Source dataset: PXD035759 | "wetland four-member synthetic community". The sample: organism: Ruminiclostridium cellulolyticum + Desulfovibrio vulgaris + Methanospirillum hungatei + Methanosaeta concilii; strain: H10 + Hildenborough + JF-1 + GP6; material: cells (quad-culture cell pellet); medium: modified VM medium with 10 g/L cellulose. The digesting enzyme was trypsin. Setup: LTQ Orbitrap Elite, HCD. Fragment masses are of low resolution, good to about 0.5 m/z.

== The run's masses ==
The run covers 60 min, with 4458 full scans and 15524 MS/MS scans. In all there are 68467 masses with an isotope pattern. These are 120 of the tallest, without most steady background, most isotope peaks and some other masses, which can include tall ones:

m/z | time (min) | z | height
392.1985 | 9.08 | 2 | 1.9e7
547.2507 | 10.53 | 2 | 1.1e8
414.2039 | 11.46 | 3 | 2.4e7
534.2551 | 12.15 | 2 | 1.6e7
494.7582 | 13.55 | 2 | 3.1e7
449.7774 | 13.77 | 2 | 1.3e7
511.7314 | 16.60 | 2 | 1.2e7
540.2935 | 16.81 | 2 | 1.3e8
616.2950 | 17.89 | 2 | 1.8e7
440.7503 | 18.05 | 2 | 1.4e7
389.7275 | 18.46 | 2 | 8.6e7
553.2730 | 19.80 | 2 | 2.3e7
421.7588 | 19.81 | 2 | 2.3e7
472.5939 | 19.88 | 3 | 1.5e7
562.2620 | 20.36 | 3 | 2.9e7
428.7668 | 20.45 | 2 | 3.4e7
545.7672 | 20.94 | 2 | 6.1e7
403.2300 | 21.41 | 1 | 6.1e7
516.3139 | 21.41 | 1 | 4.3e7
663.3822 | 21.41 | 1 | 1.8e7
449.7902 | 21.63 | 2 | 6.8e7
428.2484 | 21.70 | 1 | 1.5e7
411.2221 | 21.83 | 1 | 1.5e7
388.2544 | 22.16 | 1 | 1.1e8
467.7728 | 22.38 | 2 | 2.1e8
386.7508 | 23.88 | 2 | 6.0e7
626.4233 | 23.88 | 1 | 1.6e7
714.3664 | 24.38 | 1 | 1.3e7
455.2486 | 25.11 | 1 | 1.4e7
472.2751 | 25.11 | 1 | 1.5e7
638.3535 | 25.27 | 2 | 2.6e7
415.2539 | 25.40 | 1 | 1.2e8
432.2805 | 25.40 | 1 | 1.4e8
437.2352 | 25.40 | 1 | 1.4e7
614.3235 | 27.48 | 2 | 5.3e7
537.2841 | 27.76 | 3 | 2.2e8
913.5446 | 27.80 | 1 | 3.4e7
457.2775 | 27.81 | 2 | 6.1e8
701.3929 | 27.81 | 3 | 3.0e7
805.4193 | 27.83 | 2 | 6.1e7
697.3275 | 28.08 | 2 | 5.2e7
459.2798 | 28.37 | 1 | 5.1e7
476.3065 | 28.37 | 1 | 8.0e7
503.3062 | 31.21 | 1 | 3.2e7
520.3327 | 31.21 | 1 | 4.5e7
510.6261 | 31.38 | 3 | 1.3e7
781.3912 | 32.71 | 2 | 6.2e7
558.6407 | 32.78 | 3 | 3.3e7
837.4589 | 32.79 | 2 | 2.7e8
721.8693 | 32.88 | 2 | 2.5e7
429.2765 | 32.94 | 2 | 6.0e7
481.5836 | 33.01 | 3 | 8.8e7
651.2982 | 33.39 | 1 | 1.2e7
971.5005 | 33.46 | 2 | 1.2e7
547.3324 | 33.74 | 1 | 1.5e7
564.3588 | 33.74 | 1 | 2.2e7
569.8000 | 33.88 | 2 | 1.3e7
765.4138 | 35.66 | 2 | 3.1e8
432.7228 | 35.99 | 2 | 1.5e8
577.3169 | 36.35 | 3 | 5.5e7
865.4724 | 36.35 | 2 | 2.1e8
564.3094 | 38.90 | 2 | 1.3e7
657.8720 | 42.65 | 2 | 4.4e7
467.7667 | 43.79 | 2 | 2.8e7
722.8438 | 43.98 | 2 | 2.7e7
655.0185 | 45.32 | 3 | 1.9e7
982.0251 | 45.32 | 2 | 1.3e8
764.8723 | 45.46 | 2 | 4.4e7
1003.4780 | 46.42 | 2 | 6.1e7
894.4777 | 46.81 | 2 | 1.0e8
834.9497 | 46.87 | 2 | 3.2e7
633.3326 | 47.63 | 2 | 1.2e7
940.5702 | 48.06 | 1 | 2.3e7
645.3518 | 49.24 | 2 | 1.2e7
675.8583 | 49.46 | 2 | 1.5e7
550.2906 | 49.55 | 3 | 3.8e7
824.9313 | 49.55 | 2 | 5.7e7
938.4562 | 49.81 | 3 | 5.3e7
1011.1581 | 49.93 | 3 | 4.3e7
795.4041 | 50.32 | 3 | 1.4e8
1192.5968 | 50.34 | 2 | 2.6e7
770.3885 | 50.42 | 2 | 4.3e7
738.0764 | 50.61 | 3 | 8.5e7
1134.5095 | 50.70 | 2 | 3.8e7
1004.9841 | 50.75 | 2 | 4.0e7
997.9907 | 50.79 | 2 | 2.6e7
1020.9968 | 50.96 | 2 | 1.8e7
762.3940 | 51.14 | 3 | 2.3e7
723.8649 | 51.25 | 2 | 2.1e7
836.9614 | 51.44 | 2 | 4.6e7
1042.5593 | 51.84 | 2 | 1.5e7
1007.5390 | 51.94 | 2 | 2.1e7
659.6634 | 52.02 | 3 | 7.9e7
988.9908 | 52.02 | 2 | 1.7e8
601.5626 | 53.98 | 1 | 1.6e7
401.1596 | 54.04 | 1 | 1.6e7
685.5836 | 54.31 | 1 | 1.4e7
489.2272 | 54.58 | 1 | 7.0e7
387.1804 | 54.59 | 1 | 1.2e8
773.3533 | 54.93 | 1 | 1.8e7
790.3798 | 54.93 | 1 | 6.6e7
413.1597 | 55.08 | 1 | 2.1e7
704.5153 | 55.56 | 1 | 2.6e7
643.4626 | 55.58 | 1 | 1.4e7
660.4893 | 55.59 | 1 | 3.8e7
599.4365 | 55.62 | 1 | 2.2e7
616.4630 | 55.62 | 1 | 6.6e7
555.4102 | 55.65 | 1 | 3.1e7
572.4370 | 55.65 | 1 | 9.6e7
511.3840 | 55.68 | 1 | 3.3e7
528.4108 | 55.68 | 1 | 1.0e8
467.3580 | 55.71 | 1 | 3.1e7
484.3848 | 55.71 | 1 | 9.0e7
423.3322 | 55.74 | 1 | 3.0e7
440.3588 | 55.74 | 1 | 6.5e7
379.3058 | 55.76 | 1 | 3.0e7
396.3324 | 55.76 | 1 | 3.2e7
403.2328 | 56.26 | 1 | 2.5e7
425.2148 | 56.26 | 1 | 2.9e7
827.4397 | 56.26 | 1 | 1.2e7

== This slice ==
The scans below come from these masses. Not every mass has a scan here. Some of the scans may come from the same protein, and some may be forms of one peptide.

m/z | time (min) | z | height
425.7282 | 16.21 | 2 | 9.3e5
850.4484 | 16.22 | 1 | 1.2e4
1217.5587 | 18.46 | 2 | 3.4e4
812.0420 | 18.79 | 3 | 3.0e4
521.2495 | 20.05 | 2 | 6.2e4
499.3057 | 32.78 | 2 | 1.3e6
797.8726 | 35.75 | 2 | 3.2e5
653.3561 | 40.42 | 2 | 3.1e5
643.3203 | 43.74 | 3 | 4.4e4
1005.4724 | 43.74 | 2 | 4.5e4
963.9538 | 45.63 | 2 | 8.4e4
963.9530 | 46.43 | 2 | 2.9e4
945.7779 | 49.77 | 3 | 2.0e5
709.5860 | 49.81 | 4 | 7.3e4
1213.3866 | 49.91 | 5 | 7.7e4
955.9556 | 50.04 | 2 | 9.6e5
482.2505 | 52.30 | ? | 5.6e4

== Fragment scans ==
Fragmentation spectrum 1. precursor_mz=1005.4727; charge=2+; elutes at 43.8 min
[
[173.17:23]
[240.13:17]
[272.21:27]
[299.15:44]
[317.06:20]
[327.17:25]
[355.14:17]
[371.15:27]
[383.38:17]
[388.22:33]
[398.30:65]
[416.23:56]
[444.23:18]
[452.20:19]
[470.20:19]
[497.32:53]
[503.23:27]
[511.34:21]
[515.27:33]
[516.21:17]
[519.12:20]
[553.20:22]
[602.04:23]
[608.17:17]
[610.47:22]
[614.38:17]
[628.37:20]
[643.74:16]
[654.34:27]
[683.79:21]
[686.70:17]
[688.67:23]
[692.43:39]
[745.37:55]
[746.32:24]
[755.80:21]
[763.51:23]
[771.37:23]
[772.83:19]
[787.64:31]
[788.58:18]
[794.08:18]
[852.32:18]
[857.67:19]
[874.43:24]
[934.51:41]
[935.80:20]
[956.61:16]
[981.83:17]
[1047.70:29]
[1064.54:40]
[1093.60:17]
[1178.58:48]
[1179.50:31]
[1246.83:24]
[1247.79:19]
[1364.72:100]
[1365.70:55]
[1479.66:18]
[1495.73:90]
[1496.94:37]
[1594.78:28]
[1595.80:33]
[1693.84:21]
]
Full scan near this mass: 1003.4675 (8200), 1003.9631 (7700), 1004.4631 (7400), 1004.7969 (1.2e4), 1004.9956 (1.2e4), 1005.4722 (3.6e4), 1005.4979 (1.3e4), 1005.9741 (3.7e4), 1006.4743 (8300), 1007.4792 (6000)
Matched peaks: none made
Peptide call: unknown

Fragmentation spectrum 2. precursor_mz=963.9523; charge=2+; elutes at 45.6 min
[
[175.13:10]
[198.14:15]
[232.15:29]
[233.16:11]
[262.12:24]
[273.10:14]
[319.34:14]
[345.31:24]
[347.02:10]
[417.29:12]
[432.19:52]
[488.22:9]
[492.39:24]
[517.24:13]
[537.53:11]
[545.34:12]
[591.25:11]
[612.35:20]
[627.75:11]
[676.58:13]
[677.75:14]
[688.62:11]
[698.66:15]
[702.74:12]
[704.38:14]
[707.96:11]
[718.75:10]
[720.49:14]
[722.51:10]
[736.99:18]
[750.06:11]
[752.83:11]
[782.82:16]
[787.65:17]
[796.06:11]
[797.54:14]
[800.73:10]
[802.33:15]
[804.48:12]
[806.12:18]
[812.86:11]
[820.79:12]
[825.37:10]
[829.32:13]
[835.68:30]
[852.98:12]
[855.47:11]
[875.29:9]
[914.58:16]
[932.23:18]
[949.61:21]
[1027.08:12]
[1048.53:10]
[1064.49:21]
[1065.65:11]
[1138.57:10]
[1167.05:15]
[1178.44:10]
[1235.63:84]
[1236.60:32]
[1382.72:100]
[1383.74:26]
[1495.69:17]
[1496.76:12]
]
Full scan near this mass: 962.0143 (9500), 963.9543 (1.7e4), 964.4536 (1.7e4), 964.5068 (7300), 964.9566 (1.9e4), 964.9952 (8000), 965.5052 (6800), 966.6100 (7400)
Matched peaks:
m/z 175.13: y1
m/z 232.15: y2
m/z 345.31: y3
m/z 492.39: y4
m/z 591.25: y5
m/z 720.49: y6
m/z 835.68: y7
m/z 949.61: y8
m/z 1064.49: y9
m/z 1178.44: y10
m/z 1235.63: y11
m/z 1382.72: y12
m/z 1495.69: y13
m/z 432.19: b4
m/z 545.34: b5
m/z 517.24: a5
m/z 1065.65: y9 13C
m/z 1236.60: y11 13C
m/z 1383.74: y12 13C
m/z 1496.76: y13 13C
Peptide call: LGNM[Oxidation]IFGNDNDEVFIGR
Estimated confidence: confident
Source protein: ATP-dependent zinc metalloprotease FtsH (ftsH, B8I4B9)

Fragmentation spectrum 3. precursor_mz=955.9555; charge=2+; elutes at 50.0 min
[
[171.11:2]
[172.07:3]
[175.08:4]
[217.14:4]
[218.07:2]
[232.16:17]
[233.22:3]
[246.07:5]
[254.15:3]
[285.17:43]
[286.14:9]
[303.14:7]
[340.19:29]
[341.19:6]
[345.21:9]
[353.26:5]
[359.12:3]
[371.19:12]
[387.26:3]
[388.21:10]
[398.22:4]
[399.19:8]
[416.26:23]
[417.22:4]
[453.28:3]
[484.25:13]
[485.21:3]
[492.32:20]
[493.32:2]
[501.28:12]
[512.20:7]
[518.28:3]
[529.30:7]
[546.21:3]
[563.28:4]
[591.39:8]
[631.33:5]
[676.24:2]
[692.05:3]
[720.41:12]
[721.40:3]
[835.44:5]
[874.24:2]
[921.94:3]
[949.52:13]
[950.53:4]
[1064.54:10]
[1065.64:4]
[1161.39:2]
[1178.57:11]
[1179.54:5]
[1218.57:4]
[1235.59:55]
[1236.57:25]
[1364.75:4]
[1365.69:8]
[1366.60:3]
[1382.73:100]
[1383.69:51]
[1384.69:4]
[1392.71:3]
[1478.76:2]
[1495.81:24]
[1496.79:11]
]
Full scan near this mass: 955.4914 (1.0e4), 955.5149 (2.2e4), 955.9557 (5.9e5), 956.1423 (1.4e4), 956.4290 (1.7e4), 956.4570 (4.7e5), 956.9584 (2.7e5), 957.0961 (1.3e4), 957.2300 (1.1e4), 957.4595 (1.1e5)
Relative to scan 2, the neutral mass is about 15.99 Da lighter. Shared peaks include that scan's y6, y7, y8, y9, y10, y11, y12 and y13. Shifted by that mass: that scan's b4 to 416.26, b5 to 529.30.
Matched peaks:
m/z 175.08: y1
m/z 232.16: y2
m/z 345.21: y3
m/z 492.32: y4
m/z 591.39: y5
m/z 720.41: y6
m/z 835.44: y7
m/z 949.52: y8
m/z 1064.54: y9
m/z 1178.57: y10
m/z 1235.59: y11
m/z 1382.73: y12
m/z 692.05: y12++
m/z 1495.81: y13
m/z 171.11: b2
m/z 285.17: b3
m/z 416.26: b4
m/z 529.30: b5
m/z 676.24: b6
m/z 1218.57: y11-NH3
m/z 1364.75: y12-H2O
m/z 1365.69: y12-NH3
m/z 1478.76: y13-NH3
m/z 398.22: b4-H2O
m/z 399.19: b4-NH3
m/z 512.20: b5-NH3
m/z 388.21: a4
m/z 501.28: a5
m/z 417.22: b4 13C
m/z 493.32: y4 13C
m/z 721.40: y6 13C
m/z 950.53: y8 13C
m/z 1065.64: y9 13C
m/z 1179.54: y10 13C
m/z 1236.57: y11 13C
m/z 1366.60: y12-NH3 13C
m/z 1383.69: y12 13C
m/z 1496.79: y13 13C
Peptide call: LGNMIFGNDNDEVFIGR
Estimated confidence: confident
Source protein: ATP-dependent zinc metalloprotease FtsH (ftsH, B8I4B9)

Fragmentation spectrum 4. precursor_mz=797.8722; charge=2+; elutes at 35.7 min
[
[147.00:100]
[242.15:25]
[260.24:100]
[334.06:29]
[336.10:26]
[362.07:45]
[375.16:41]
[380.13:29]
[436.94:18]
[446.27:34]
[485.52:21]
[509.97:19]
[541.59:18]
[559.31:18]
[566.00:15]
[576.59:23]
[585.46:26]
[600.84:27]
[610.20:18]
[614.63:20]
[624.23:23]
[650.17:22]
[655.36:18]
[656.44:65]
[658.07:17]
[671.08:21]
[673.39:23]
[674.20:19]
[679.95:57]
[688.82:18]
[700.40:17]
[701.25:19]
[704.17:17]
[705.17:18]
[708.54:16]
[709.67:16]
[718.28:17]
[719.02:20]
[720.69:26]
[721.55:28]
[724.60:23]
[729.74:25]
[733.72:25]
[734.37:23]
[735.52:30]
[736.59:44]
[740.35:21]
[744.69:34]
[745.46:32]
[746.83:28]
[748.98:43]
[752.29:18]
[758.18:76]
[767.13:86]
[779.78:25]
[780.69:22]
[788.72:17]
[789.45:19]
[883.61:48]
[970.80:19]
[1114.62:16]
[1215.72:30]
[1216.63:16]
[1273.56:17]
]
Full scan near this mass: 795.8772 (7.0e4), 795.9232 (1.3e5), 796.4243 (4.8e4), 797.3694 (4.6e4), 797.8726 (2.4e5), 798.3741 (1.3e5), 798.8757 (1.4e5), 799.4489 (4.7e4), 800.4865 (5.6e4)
Matched peaks: none made
Peptide call: unidentified

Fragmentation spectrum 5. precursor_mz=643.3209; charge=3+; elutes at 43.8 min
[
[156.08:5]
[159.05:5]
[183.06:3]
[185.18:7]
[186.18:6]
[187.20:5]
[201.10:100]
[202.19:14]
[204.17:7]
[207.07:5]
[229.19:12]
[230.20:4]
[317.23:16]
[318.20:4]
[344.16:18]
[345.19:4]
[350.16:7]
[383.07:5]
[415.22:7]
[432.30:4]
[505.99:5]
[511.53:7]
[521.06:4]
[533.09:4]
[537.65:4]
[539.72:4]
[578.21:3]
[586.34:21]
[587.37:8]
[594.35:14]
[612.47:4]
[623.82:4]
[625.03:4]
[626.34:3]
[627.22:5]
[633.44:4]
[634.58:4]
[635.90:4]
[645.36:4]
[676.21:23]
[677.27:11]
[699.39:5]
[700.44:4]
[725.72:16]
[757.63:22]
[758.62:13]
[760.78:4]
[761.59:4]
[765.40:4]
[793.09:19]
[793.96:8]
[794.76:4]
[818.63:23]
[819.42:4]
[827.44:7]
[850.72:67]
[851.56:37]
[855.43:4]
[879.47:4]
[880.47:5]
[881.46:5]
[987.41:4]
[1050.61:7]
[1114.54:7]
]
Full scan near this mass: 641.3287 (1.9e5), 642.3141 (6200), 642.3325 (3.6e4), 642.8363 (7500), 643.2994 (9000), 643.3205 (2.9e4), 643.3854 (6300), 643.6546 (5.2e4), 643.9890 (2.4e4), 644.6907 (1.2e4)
Matched peaks:
m/z 204.17: y2
m/z 317.23: y3
m/z 432.30: y4
m/z 586.34: y6
m/z 699.39: y7
m/z 594.35: y11++
m/z 676.21: y12++
m/z 757.63: y13++
m/z 793.09: y14++
m/z 850.72: y15++
m/z 229.19: b2
m/z 344.16: b3
m/z 578.21: b5
m/z 855.43: b7
m/z 201.10: a2
m/z 587.37: y6 13C
Peptide call: DIDAYYNM[Oxidation]VKLPGDIGK
Estimated confidence: confident
Source protein: Uncharacterized protein (Ccel_0698, B8I7S0)

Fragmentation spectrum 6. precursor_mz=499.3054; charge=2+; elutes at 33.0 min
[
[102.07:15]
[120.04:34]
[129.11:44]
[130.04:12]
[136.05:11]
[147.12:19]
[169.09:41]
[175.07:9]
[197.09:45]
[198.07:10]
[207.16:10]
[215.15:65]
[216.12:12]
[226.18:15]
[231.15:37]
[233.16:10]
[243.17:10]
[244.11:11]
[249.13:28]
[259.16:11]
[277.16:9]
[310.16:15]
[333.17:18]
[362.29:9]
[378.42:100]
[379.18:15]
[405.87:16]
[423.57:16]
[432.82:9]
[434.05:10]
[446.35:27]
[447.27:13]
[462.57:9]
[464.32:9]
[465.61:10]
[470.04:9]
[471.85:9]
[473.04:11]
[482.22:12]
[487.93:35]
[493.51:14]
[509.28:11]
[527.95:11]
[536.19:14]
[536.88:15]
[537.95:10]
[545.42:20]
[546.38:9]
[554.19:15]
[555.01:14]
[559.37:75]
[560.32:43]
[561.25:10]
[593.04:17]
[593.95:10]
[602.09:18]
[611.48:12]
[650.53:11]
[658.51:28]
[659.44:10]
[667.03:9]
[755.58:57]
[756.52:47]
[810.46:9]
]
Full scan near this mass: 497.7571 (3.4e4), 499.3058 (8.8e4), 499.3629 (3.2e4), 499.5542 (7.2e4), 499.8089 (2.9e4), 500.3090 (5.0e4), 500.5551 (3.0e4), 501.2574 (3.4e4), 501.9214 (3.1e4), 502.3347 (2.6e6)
Matched peaks:
m/z 175.07: y1
m/z 333.17: y3
m/z 446.35: y4
m/z 559.37: y5
m/z 658.51: y6
m/z 755.58: y7
m/z 378.42: y7++
m/z 243.17: b2
m/z 102.07: a1
m/z 215.15: a2
m/z 659.44: y6 13C
Peptide call: EIPVLISAR
Estimated confidence: confident
Source protein: Uncharacterized protein (Ccel_0698, B8I7S0)

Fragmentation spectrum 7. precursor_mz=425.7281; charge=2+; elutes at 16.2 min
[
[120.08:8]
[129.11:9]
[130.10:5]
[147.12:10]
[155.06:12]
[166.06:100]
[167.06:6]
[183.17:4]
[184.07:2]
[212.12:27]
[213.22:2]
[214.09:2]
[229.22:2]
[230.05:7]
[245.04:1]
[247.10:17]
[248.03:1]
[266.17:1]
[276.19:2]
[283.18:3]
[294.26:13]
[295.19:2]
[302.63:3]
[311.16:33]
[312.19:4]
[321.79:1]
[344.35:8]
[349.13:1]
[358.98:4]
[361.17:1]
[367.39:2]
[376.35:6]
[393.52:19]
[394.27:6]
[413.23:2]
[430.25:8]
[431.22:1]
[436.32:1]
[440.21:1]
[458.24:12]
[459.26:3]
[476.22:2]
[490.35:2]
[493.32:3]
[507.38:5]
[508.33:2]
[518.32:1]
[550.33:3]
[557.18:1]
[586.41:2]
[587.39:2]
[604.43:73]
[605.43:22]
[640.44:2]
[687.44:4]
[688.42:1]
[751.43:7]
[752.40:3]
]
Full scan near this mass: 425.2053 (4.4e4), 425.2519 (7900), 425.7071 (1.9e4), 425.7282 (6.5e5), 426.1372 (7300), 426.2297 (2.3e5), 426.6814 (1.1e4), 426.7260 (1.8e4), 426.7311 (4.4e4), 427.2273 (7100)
Matched peaks:
m/z 147.12: y1
m/z 294.26: y2
m/z 507.38: y4
m/z 604.43: y5
m/z 751.43: y6
m/z 247.10: b2
m/z 344.35: b3
m/z 458.24: b4
m/z 129.11: y1-H2O
m/z 276.19: y2-H2O
m/z 587.39: y5-NH3
m/z 229.22: b2-H2O
m/z 687.44: b6-NH3
m/z 430.25: a4
m/z 120.08: imm(F)
m/z 459.26: b4 13C
m/z 508.33: y4 13C
m/z 605.43: y5 13C
m/z 688.42: b6-NH3 13C
m/z 752.40: y6 13C
Peptide call: VM[Oxidation]PNVFK
Estimated confidence: confident
Source protein: Transcription activator effector binding (Ccel_3263, B8I0Z6)

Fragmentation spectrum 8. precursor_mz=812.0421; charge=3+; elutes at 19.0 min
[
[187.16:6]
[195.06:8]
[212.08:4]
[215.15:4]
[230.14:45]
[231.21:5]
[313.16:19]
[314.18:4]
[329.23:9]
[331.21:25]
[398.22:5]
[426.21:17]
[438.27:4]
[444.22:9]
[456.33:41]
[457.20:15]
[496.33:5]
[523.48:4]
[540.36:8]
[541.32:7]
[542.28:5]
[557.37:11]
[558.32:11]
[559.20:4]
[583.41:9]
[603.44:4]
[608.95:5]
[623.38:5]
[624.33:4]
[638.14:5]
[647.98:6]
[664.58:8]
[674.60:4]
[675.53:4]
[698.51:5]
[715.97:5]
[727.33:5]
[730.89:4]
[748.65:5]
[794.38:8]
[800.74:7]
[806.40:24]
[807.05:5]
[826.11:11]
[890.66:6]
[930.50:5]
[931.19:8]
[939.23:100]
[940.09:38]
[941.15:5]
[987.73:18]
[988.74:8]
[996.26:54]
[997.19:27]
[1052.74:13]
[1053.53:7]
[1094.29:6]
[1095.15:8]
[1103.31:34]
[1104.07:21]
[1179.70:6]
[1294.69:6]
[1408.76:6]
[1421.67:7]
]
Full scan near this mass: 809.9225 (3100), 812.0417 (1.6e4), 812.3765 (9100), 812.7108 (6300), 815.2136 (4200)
Matched peaks:
m/z 456.33: y4
m/z 557.37: y5
m/z 727.33: y7
m/z 1179.70: y11
m/z 1294.69: y12
m/z 647.98: y12++
m/z 1408.76: y13
m/z 826.11: y15++
m/z 890.66: y16++
m/z 939.23: y17++
m/z 996.26: y18++
m/z 1052.74: y19++
m/z 1103.31: y20++
m/z 230.14: b2
m/z 331.21: b3
m/z 444.22: b4
m/z 558.32: b5
m/z 438.27: y4-H2O
m/z 212.08: b2-H2O
m/z 313.16: b3-H2O
m/z 426.21: b4-H2O or y12-H2O+++
m/z 540.36: b5-H2O or y5-NH3
m/z 806.40: precursor-H2O+++
m/z 457.20: y4 13C
m/z 559.20: b5 13C
Peptide call: TQTINPENQNDEGHEAVTPPDK
Estimated confidence: confident
Source protein: Uncharacterized protein (Ccel_0698, B8I7S0)

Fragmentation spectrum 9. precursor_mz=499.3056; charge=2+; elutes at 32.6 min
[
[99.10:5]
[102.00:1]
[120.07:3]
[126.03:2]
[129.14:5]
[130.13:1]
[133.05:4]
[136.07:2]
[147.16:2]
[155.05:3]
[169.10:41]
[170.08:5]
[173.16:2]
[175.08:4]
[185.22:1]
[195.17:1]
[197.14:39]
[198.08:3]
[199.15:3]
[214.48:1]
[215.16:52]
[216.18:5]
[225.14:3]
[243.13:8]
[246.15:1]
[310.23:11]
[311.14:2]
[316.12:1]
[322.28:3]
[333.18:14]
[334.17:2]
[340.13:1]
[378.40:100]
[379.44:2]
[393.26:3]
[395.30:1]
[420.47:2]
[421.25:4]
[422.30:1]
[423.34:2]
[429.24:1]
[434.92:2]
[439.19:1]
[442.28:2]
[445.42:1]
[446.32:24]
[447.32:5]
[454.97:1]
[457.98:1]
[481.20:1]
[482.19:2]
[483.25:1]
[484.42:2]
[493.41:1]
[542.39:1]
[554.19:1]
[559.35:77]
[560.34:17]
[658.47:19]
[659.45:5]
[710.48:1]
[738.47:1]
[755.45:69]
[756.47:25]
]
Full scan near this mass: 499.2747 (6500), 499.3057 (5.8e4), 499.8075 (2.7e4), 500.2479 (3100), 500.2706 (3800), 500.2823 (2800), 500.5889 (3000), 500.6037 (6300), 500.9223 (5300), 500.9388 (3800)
Same precursor as scan 6 and at about the same time. Shared peaks include scan 6's b2, y1, y3, y4, y5, y6, y7 and y7++.
Matched peaks:
m/z 175.08: y1
m/z 333.18: y3
m/z 446.32: y4
m/z 559.35: y5
m/z 658.47: y6
m/z 755.45: y7
m/z 378.40: y7++
m/z 243.13: b2
m/z 225.14: b2-H2O
m/z 322.28: b3-H2O
m/z 421.25: b4-H2O
m/z 215.16: a2
m/z 422.30: b4-H2O 13C
m/z 447.32: y4 13C
m/z 560.34: y5 13C
m/z 659.45: y6 13C
m/z 756.47: y7 13C
Peptide call: EIPVLISAR
Estimated confidence: confident
Source protein: Uncharacterized protein (Ccel_0698, B8I7S0)

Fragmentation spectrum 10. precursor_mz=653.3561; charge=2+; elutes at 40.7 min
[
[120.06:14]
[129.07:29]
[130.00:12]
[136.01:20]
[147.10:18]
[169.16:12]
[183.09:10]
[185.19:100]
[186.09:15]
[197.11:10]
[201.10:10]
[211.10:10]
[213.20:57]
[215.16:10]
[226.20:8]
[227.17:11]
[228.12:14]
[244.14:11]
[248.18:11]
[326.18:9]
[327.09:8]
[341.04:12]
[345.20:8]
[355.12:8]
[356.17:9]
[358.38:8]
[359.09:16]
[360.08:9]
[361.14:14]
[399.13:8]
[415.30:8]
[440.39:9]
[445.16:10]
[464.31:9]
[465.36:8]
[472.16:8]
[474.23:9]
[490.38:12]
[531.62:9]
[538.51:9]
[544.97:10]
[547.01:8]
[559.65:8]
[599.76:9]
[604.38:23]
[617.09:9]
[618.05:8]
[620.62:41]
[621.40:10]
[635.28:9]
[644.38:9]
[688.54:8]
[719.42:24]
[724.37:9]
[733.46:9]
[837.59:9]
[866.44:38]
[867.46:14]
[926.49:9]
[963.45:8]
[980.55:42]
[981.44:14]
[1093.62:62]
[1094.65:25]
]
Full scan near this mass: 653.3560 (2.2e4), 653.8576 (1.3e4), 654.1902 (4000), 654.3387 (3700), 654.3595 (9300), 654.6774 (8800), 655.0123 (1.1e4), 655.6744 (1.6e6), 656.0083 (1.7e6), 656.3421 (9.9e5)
Matched peaks:
m/z 147.10: y1
m/z 248.18: y2
m/z 361.14: y3
m/z 490.38: y4
m/z 604.38: y5
m/z 719.42: y6
m/z 866.44: y7
m/z 980.55: y8
m/z 1093.62: y9
m/z 213.20: b2
m/z 326.18: b3
m/z 440.39: b4
m/z 129.07: y1-H2O
m/z 963.45: y8-NH3
m/z 185.19: a2
m/z 644.38: precursor-H2O++
m/z 120.06: imm(F)
m/z 867.46: y7 13C
m/z 981.44: y8 13C
m/z 1094.65: y9 13C
Peptide call: LVLNFDNEITK
Estimated confidence: confident
Source protein: UDP-N-acetylmuramoylalanine--D-glutamate ligase (murD, B8I2T4)

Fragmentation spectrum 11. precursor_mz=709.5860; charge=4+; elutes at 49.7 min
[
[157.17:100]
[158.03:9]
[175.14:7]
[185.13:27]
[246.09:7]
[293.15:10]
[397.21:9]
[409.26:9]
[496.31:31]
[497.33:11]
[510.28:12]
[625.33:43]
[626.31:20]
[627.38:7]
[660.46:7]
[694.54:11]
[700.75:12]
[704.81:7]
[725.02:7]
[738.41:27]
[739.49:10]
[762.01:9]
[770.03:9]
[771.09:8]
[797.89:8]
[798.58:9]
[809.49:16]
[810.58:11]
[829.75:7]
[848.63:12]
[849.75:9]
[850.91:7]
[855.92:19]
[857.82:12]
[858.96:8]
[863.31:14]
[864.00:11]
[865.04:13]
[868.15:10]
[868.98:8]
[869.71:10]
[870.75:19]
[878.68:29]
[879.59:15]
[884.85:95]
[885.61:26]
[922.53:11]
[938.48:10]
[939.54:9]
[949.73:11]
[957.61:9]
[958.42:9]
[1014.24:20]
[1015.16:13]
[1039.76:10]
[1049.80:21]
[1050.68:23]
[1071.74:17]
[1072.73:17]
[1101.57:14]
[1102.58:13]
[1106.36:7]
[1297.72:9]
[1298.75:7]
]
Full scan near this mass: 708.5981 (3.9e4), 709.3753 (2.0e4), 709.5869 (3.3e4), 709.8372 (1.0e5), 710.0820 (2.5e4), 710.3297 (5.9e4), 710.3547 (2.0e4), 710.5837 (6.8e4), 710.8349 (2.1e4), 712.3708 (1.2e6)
Matched peaks:
m/z 175.14: y1
m/z 246.09: y2
m/z 409.26: y3
m/z 496.31: y4
m/z 625.33: y5
m/z 738.41: y6
m/z 809.49: y7
m/z 938.48: y8
m/z 1101.57: y9
m/z 1297.72: y11
m/z 1071.74: y18++
m/z 884.85: y23+++
m/z 185.13: b2
m/z 694.54: b7
m/z 848.63: b9
m/z 770.03: b14++
m/z 868.15: b16++
m/z 949.73: b17++
m/z 1014.24: b18++
m/z 1049.80: b19++
m/z 1106.36: b20++
m/z 157.17: a2 or y1-H2O
m/z 497.33: y4 13C
m/z 626.31: y5 13C
m/z 739.49: y6 13C
m/z 810.58: y7 13C
m/z 1298.75: y11 13C
Peptide call: AISATHIGPYETM[Oxidation]QPVYEAIESYAR, carrying a sodium ion in place of a proton (+21.982 Da) at an undetermined site
Estimated confidence: probable
Source protein: Transcription activator effector binding (Ccel_3263, B8I0Z6)

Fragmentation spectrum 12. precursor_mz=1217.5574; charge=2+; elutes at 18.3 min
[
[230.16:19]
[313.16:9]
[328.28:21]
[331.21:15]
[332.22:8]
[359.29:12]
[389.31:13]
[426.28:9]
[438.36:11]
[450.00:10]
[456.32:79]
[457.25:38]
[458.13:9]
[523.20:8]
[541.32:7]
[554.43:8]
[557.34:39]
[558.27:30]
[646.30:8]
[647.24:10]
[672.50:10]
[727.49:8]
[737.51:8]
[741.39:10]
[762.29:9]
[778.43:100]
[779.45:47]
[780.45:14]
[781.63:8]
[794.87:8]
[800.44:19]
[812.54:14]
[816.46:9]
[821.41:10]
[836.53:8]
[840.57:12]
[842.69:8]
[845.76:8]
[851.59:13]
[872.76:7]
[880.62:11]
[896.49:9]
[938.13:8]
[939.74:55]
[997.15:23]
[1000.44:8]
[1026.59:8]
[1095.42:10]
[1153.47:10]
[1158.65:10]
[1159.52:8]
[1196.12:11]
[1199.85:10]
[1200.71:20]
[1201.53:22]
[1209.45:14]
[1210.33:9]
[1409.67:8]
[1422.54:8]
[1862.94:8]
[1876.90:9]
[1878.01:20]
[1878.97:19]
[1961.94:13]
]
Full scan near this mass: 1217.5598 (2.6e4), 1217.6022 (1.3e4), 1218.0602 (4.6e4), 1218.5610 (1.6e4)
The same neutral mass as scan 8, at another charge. The peaks in common include that scan's b2, b3, y4, y5 and y7.
Matched peaks:
m/z 359.29: y3
m/z 456.32: y4
m/z 557.34: y5
m/z 727.49: y7
m/z 1876.90: y17
m/z 230.16: b2
m/z 331.21: b3
m/z 1026.59: b9
m/z 1878.01: b17
m/z 939.74: b17++
m/z 438.36: y4-H2O
m/z 313.16: b3-H2O
m/z 426.28: b4-H2O
m/z 541.32: b5-NH3
m/z 1961.94: b18-NH3
m/z 1878.97: b17 13C
Peptide call: TQTINPENQNDEGHEAVTPPDK
Estimated confidence: probable
Source protein: Uncharacterized protein (Ccel_0698, B8I7S0)

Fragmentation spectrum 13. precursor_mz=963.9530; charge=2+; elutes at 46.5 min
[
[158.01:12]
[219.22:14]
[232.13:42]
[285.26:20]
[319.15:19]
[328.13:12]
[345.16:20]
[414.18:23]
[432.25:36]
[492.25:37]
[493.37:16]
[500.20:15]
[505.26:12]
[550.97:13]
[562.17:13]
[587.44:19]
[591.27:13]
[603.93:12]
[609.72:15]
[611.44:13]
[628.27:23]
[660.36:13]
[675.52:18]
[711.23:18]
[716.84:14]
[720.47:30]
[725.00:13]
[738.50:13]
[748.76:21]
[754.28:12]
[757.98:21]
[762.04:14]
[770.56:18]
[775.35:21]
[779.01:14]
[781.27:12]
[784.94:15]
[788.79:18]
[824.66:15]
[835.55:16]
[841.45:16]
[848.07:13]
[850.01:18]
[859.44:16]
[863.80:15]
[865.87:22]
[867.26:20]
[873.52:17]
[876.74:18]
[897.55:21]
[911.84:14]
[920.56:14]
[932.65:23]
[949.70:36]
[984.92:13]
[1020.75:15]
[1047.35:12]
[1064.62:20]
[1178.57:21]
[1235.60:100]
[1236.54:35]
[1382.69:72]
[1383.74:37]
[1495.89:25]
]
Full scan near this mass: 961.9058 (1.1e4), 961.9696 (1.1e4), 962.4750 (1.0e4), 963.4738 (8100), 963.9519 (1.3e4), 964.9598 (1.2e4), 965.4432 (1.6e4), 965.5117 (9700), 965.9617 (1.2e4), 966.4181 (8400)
The same precursor as scan 2. Shared peaks include that scan's y6, y7, y8, y9, y10, y11, y12 and y13.
Matched peaks:
m/z 232.13: y2
m/z 345.16: y3
m/z 492.25: y4
m/z 591.27: y5
m/z 720.47: y6
m/z 835.55: y7
m/z 949.70: y8
m/z 1064.62: y9
m/z 1178.57: y10
m/z 1235.60: y11
m/z 1382.69: y12
m/z 1495.89: y13
m/z 748.76: y13++
m/z 285.26: b3
m/z 432.25: b4
m/z 414.18: b4-H2O
m/z 675.52: b6-NH3
m/z 493.37: y4 13C
m/z 1236.54: y11 13C
m/z 1383.74: y12 13C
Peptide call: LGNM[Oxidation]IFGNDNDEVFIGR
Estimated confidence: confident
Source protein: ATP-dependent zinc metalloprotease FtsH (ftsH, B8I4B9)

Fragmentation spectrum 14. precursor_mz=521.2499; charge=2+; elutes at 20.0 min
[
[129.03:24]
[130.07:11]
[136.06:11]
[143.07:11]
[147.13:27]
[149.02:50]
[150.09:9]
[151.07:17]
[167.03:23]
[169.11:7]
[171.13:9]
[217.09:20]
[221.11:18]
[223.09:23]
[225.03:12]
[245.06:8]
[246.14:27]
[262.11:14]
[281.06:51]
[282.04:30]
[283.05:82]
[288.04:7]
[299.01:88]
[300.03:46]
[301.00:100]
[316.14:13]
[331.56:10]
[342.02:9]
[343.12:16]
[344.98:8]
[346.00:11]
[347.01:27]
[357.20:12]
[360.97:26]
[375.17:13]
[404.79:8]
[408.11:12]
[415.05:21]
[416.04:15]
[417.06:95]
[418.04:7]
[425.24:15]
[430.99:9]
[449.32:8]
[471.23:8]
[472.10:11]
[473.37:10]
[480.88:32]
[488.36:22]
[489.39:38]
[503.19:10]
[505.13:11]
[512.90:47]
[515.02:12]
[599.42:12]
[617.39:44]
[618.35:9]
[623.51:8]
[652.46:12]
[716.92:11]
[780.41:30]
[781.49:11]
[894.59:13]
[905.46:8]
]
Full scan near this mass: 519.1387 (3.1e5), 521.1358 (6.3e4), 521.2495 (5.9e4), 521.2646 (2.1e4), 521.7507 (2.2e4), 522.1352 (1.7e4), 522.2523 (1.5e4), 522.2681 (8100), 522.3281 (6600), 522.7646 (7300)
Matched peaks:
m/z 147.13: y1
m/z 246.14: y2
m/z 375.17: y3
m/z 488.36: y4
m/z 617.39: y5
m/z 780.41: y6
m/z 894.59: y7
m/z 262.11: b2
m/z 425.24: b3
m/z 129.03: y1-H2O
m/z 357.20: y3-H2O
m/z 245.06: b2-NH3
m/z 408.11: b3-NH3
m/z 136.06: imm(Y)
m/z 618.35: y5 13C
m/z 781.49: y6 13C
Peptide call: M[Oxidation]NYEIEVK
Estimated confidence: confident
Source protein: Transcription activator effector binding (Ccel_3263, B8I0Z6)

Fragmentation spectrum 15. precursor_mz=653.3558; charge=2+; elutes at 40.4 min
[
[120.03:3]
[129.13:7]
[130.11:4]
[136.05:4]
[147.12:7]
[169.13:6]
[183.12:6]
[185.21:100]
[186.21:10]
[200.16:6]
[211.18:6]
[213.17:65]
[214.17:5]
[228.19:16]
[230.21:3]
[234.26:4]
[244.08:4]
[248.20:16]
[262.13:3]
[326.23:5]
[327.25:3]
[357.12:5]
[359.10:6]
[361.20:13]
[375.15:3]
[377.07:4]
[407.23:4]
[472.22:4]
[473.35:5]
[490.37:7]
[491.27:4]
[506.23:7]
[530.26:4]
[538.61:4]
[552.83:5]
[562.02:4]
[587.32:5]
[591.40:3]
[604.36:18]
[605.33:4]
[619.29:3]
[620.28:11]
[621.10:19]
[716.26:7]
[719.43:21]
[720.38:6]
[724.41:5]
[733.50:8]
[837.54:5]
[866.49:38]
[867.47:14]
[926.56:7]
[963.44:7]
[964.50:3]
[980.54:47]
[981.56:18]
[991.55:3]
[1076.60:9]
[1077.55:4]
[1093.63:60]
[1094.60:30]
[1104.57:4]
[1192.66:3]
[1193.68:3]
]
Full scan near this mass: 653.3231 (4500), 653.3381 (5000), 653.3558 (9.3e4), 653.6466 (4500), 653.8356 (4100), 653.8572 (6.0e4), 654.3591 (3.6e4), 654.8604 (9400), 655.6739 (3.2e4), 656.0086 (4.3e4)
The same precursor as scan 10 and at about the same time. Recurring here: scan 10's y2, y3, y4, y5, y6, y7, y8 and y9.
Matched peaks:
m/z 147.12: y1
m/z 248.20: y2
m/z 361.20: y3
m/z 490.37: y4
m/z 604.36: y5
m/z 719.43: y6
m/z 866.49: y7
m/z 980.54: y8
m/z 1093.63: y9
m/z 1192.66: y10
m/z 213.17: b2
m/z 326.23: b3
m/z 129.13: y1-H2O
m/z 230.21: y2-H2O
m/z 473.35: y4-NH3
m/z 963.44: y8-NH3
m/z 1076.60: y9-NH3
m/z 185.21: a2
m/z 120.03: imm(F)
m/z 605.33: y5 13C
m/z 720.38: y6 13C
m/z 867.47: y7 13C
m/z 964.50: y8-NH3 13C
m/z 981.56: y8 13C
m/z 1077.55: y9-NH3 13C
m/z 1094.60: y9 13C
Peptide call: LVLNFDNEITK
Estimated confidence: confident
Source protein: UDP-N-acetylmuramoylalanine--D-glutamate ligase (murD, B8I2T4)

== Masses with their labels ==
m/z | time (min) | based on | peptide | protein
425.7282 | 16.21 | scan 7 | VM[Oxidation]PNVFK | Transcription activator effector binding (B8I0Z6)
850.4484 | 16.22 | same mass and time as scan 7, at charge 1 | VM[Oxidation]PNVFK | Transcription activator effector binding (B8I0Z6)
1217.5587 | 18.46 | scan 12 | TQTINPENQNDEGHEAVTPPDK | Uncharacterized protein (B8I7S0)
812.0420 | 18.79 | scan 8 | TQTINPENQNDEGHEAVTPPDK | Uncharacterized protein (B8I7S0)
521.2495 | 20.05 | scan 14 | M[Oxidation]NYEIEVK | Transcription activator effector binding (B8I0Z6)
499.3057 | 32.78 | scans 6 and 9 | EIPVLISAR | Uncharacterized protein (B8I7S0)
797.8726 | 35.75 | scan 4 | unlabelled | -
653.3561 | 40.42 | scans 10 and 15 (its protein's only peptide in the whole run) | LVLNFDNEITK | murD (rests on one peptide)
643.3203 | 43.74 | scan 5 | DIDAYYNM[Oxidation]VKLPGDIGK | Uncharacterized protein (B8I7S0)
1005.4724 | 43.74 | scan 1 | unlabelled | -
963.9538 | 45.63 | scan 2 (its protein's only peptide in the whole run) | LGNM[Oxidation]IFGNDNDEVFIGR | ftsH (rests on one peptide)
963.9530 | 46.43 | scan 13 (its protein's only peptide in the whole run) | LGNM[Oxidation]IFGNDNDEVFIGR | ftsH (rests on one peptide)
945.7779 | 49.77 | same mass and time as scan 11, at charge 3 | AISATHIGPYETM[Oxidation]QPVYEAIESYAR and a sodium ion in place of a proton (+21.982 Da), position not fixed by the fragments | Transcription activator effector binding (B8I0Z6)
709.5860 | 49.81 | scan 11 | AISATHIGPYETM[Oxidation]QPVYEAIESYAR with a sodium ion in place of a proton (+21.982 Da); the site is not settled | Transcription activator effector binding (B8I0Z6)
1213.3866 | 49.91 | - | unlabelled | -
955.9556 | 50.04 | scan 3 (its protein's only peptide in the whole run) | LGNMIFGNDNDEVFIGR | ftsH (rests on one peptide)
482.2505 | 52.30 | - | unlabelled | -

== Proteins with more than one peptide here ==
- Scans 5, 6, 8, 9 and 12: 3 peptides of Uncharacterized protein (Ccel_0698, B8I7S0). These scans cover residues 405-413, 724-740 and 889-910 of its 945 residues.
- Scans 7, 11 and 14: 3 peptides of Transcription activator effector binding (Ccel_3263, B8I0Z6). These scans cover residues 1-8, 30-36 and 87-111 of its 151 residues.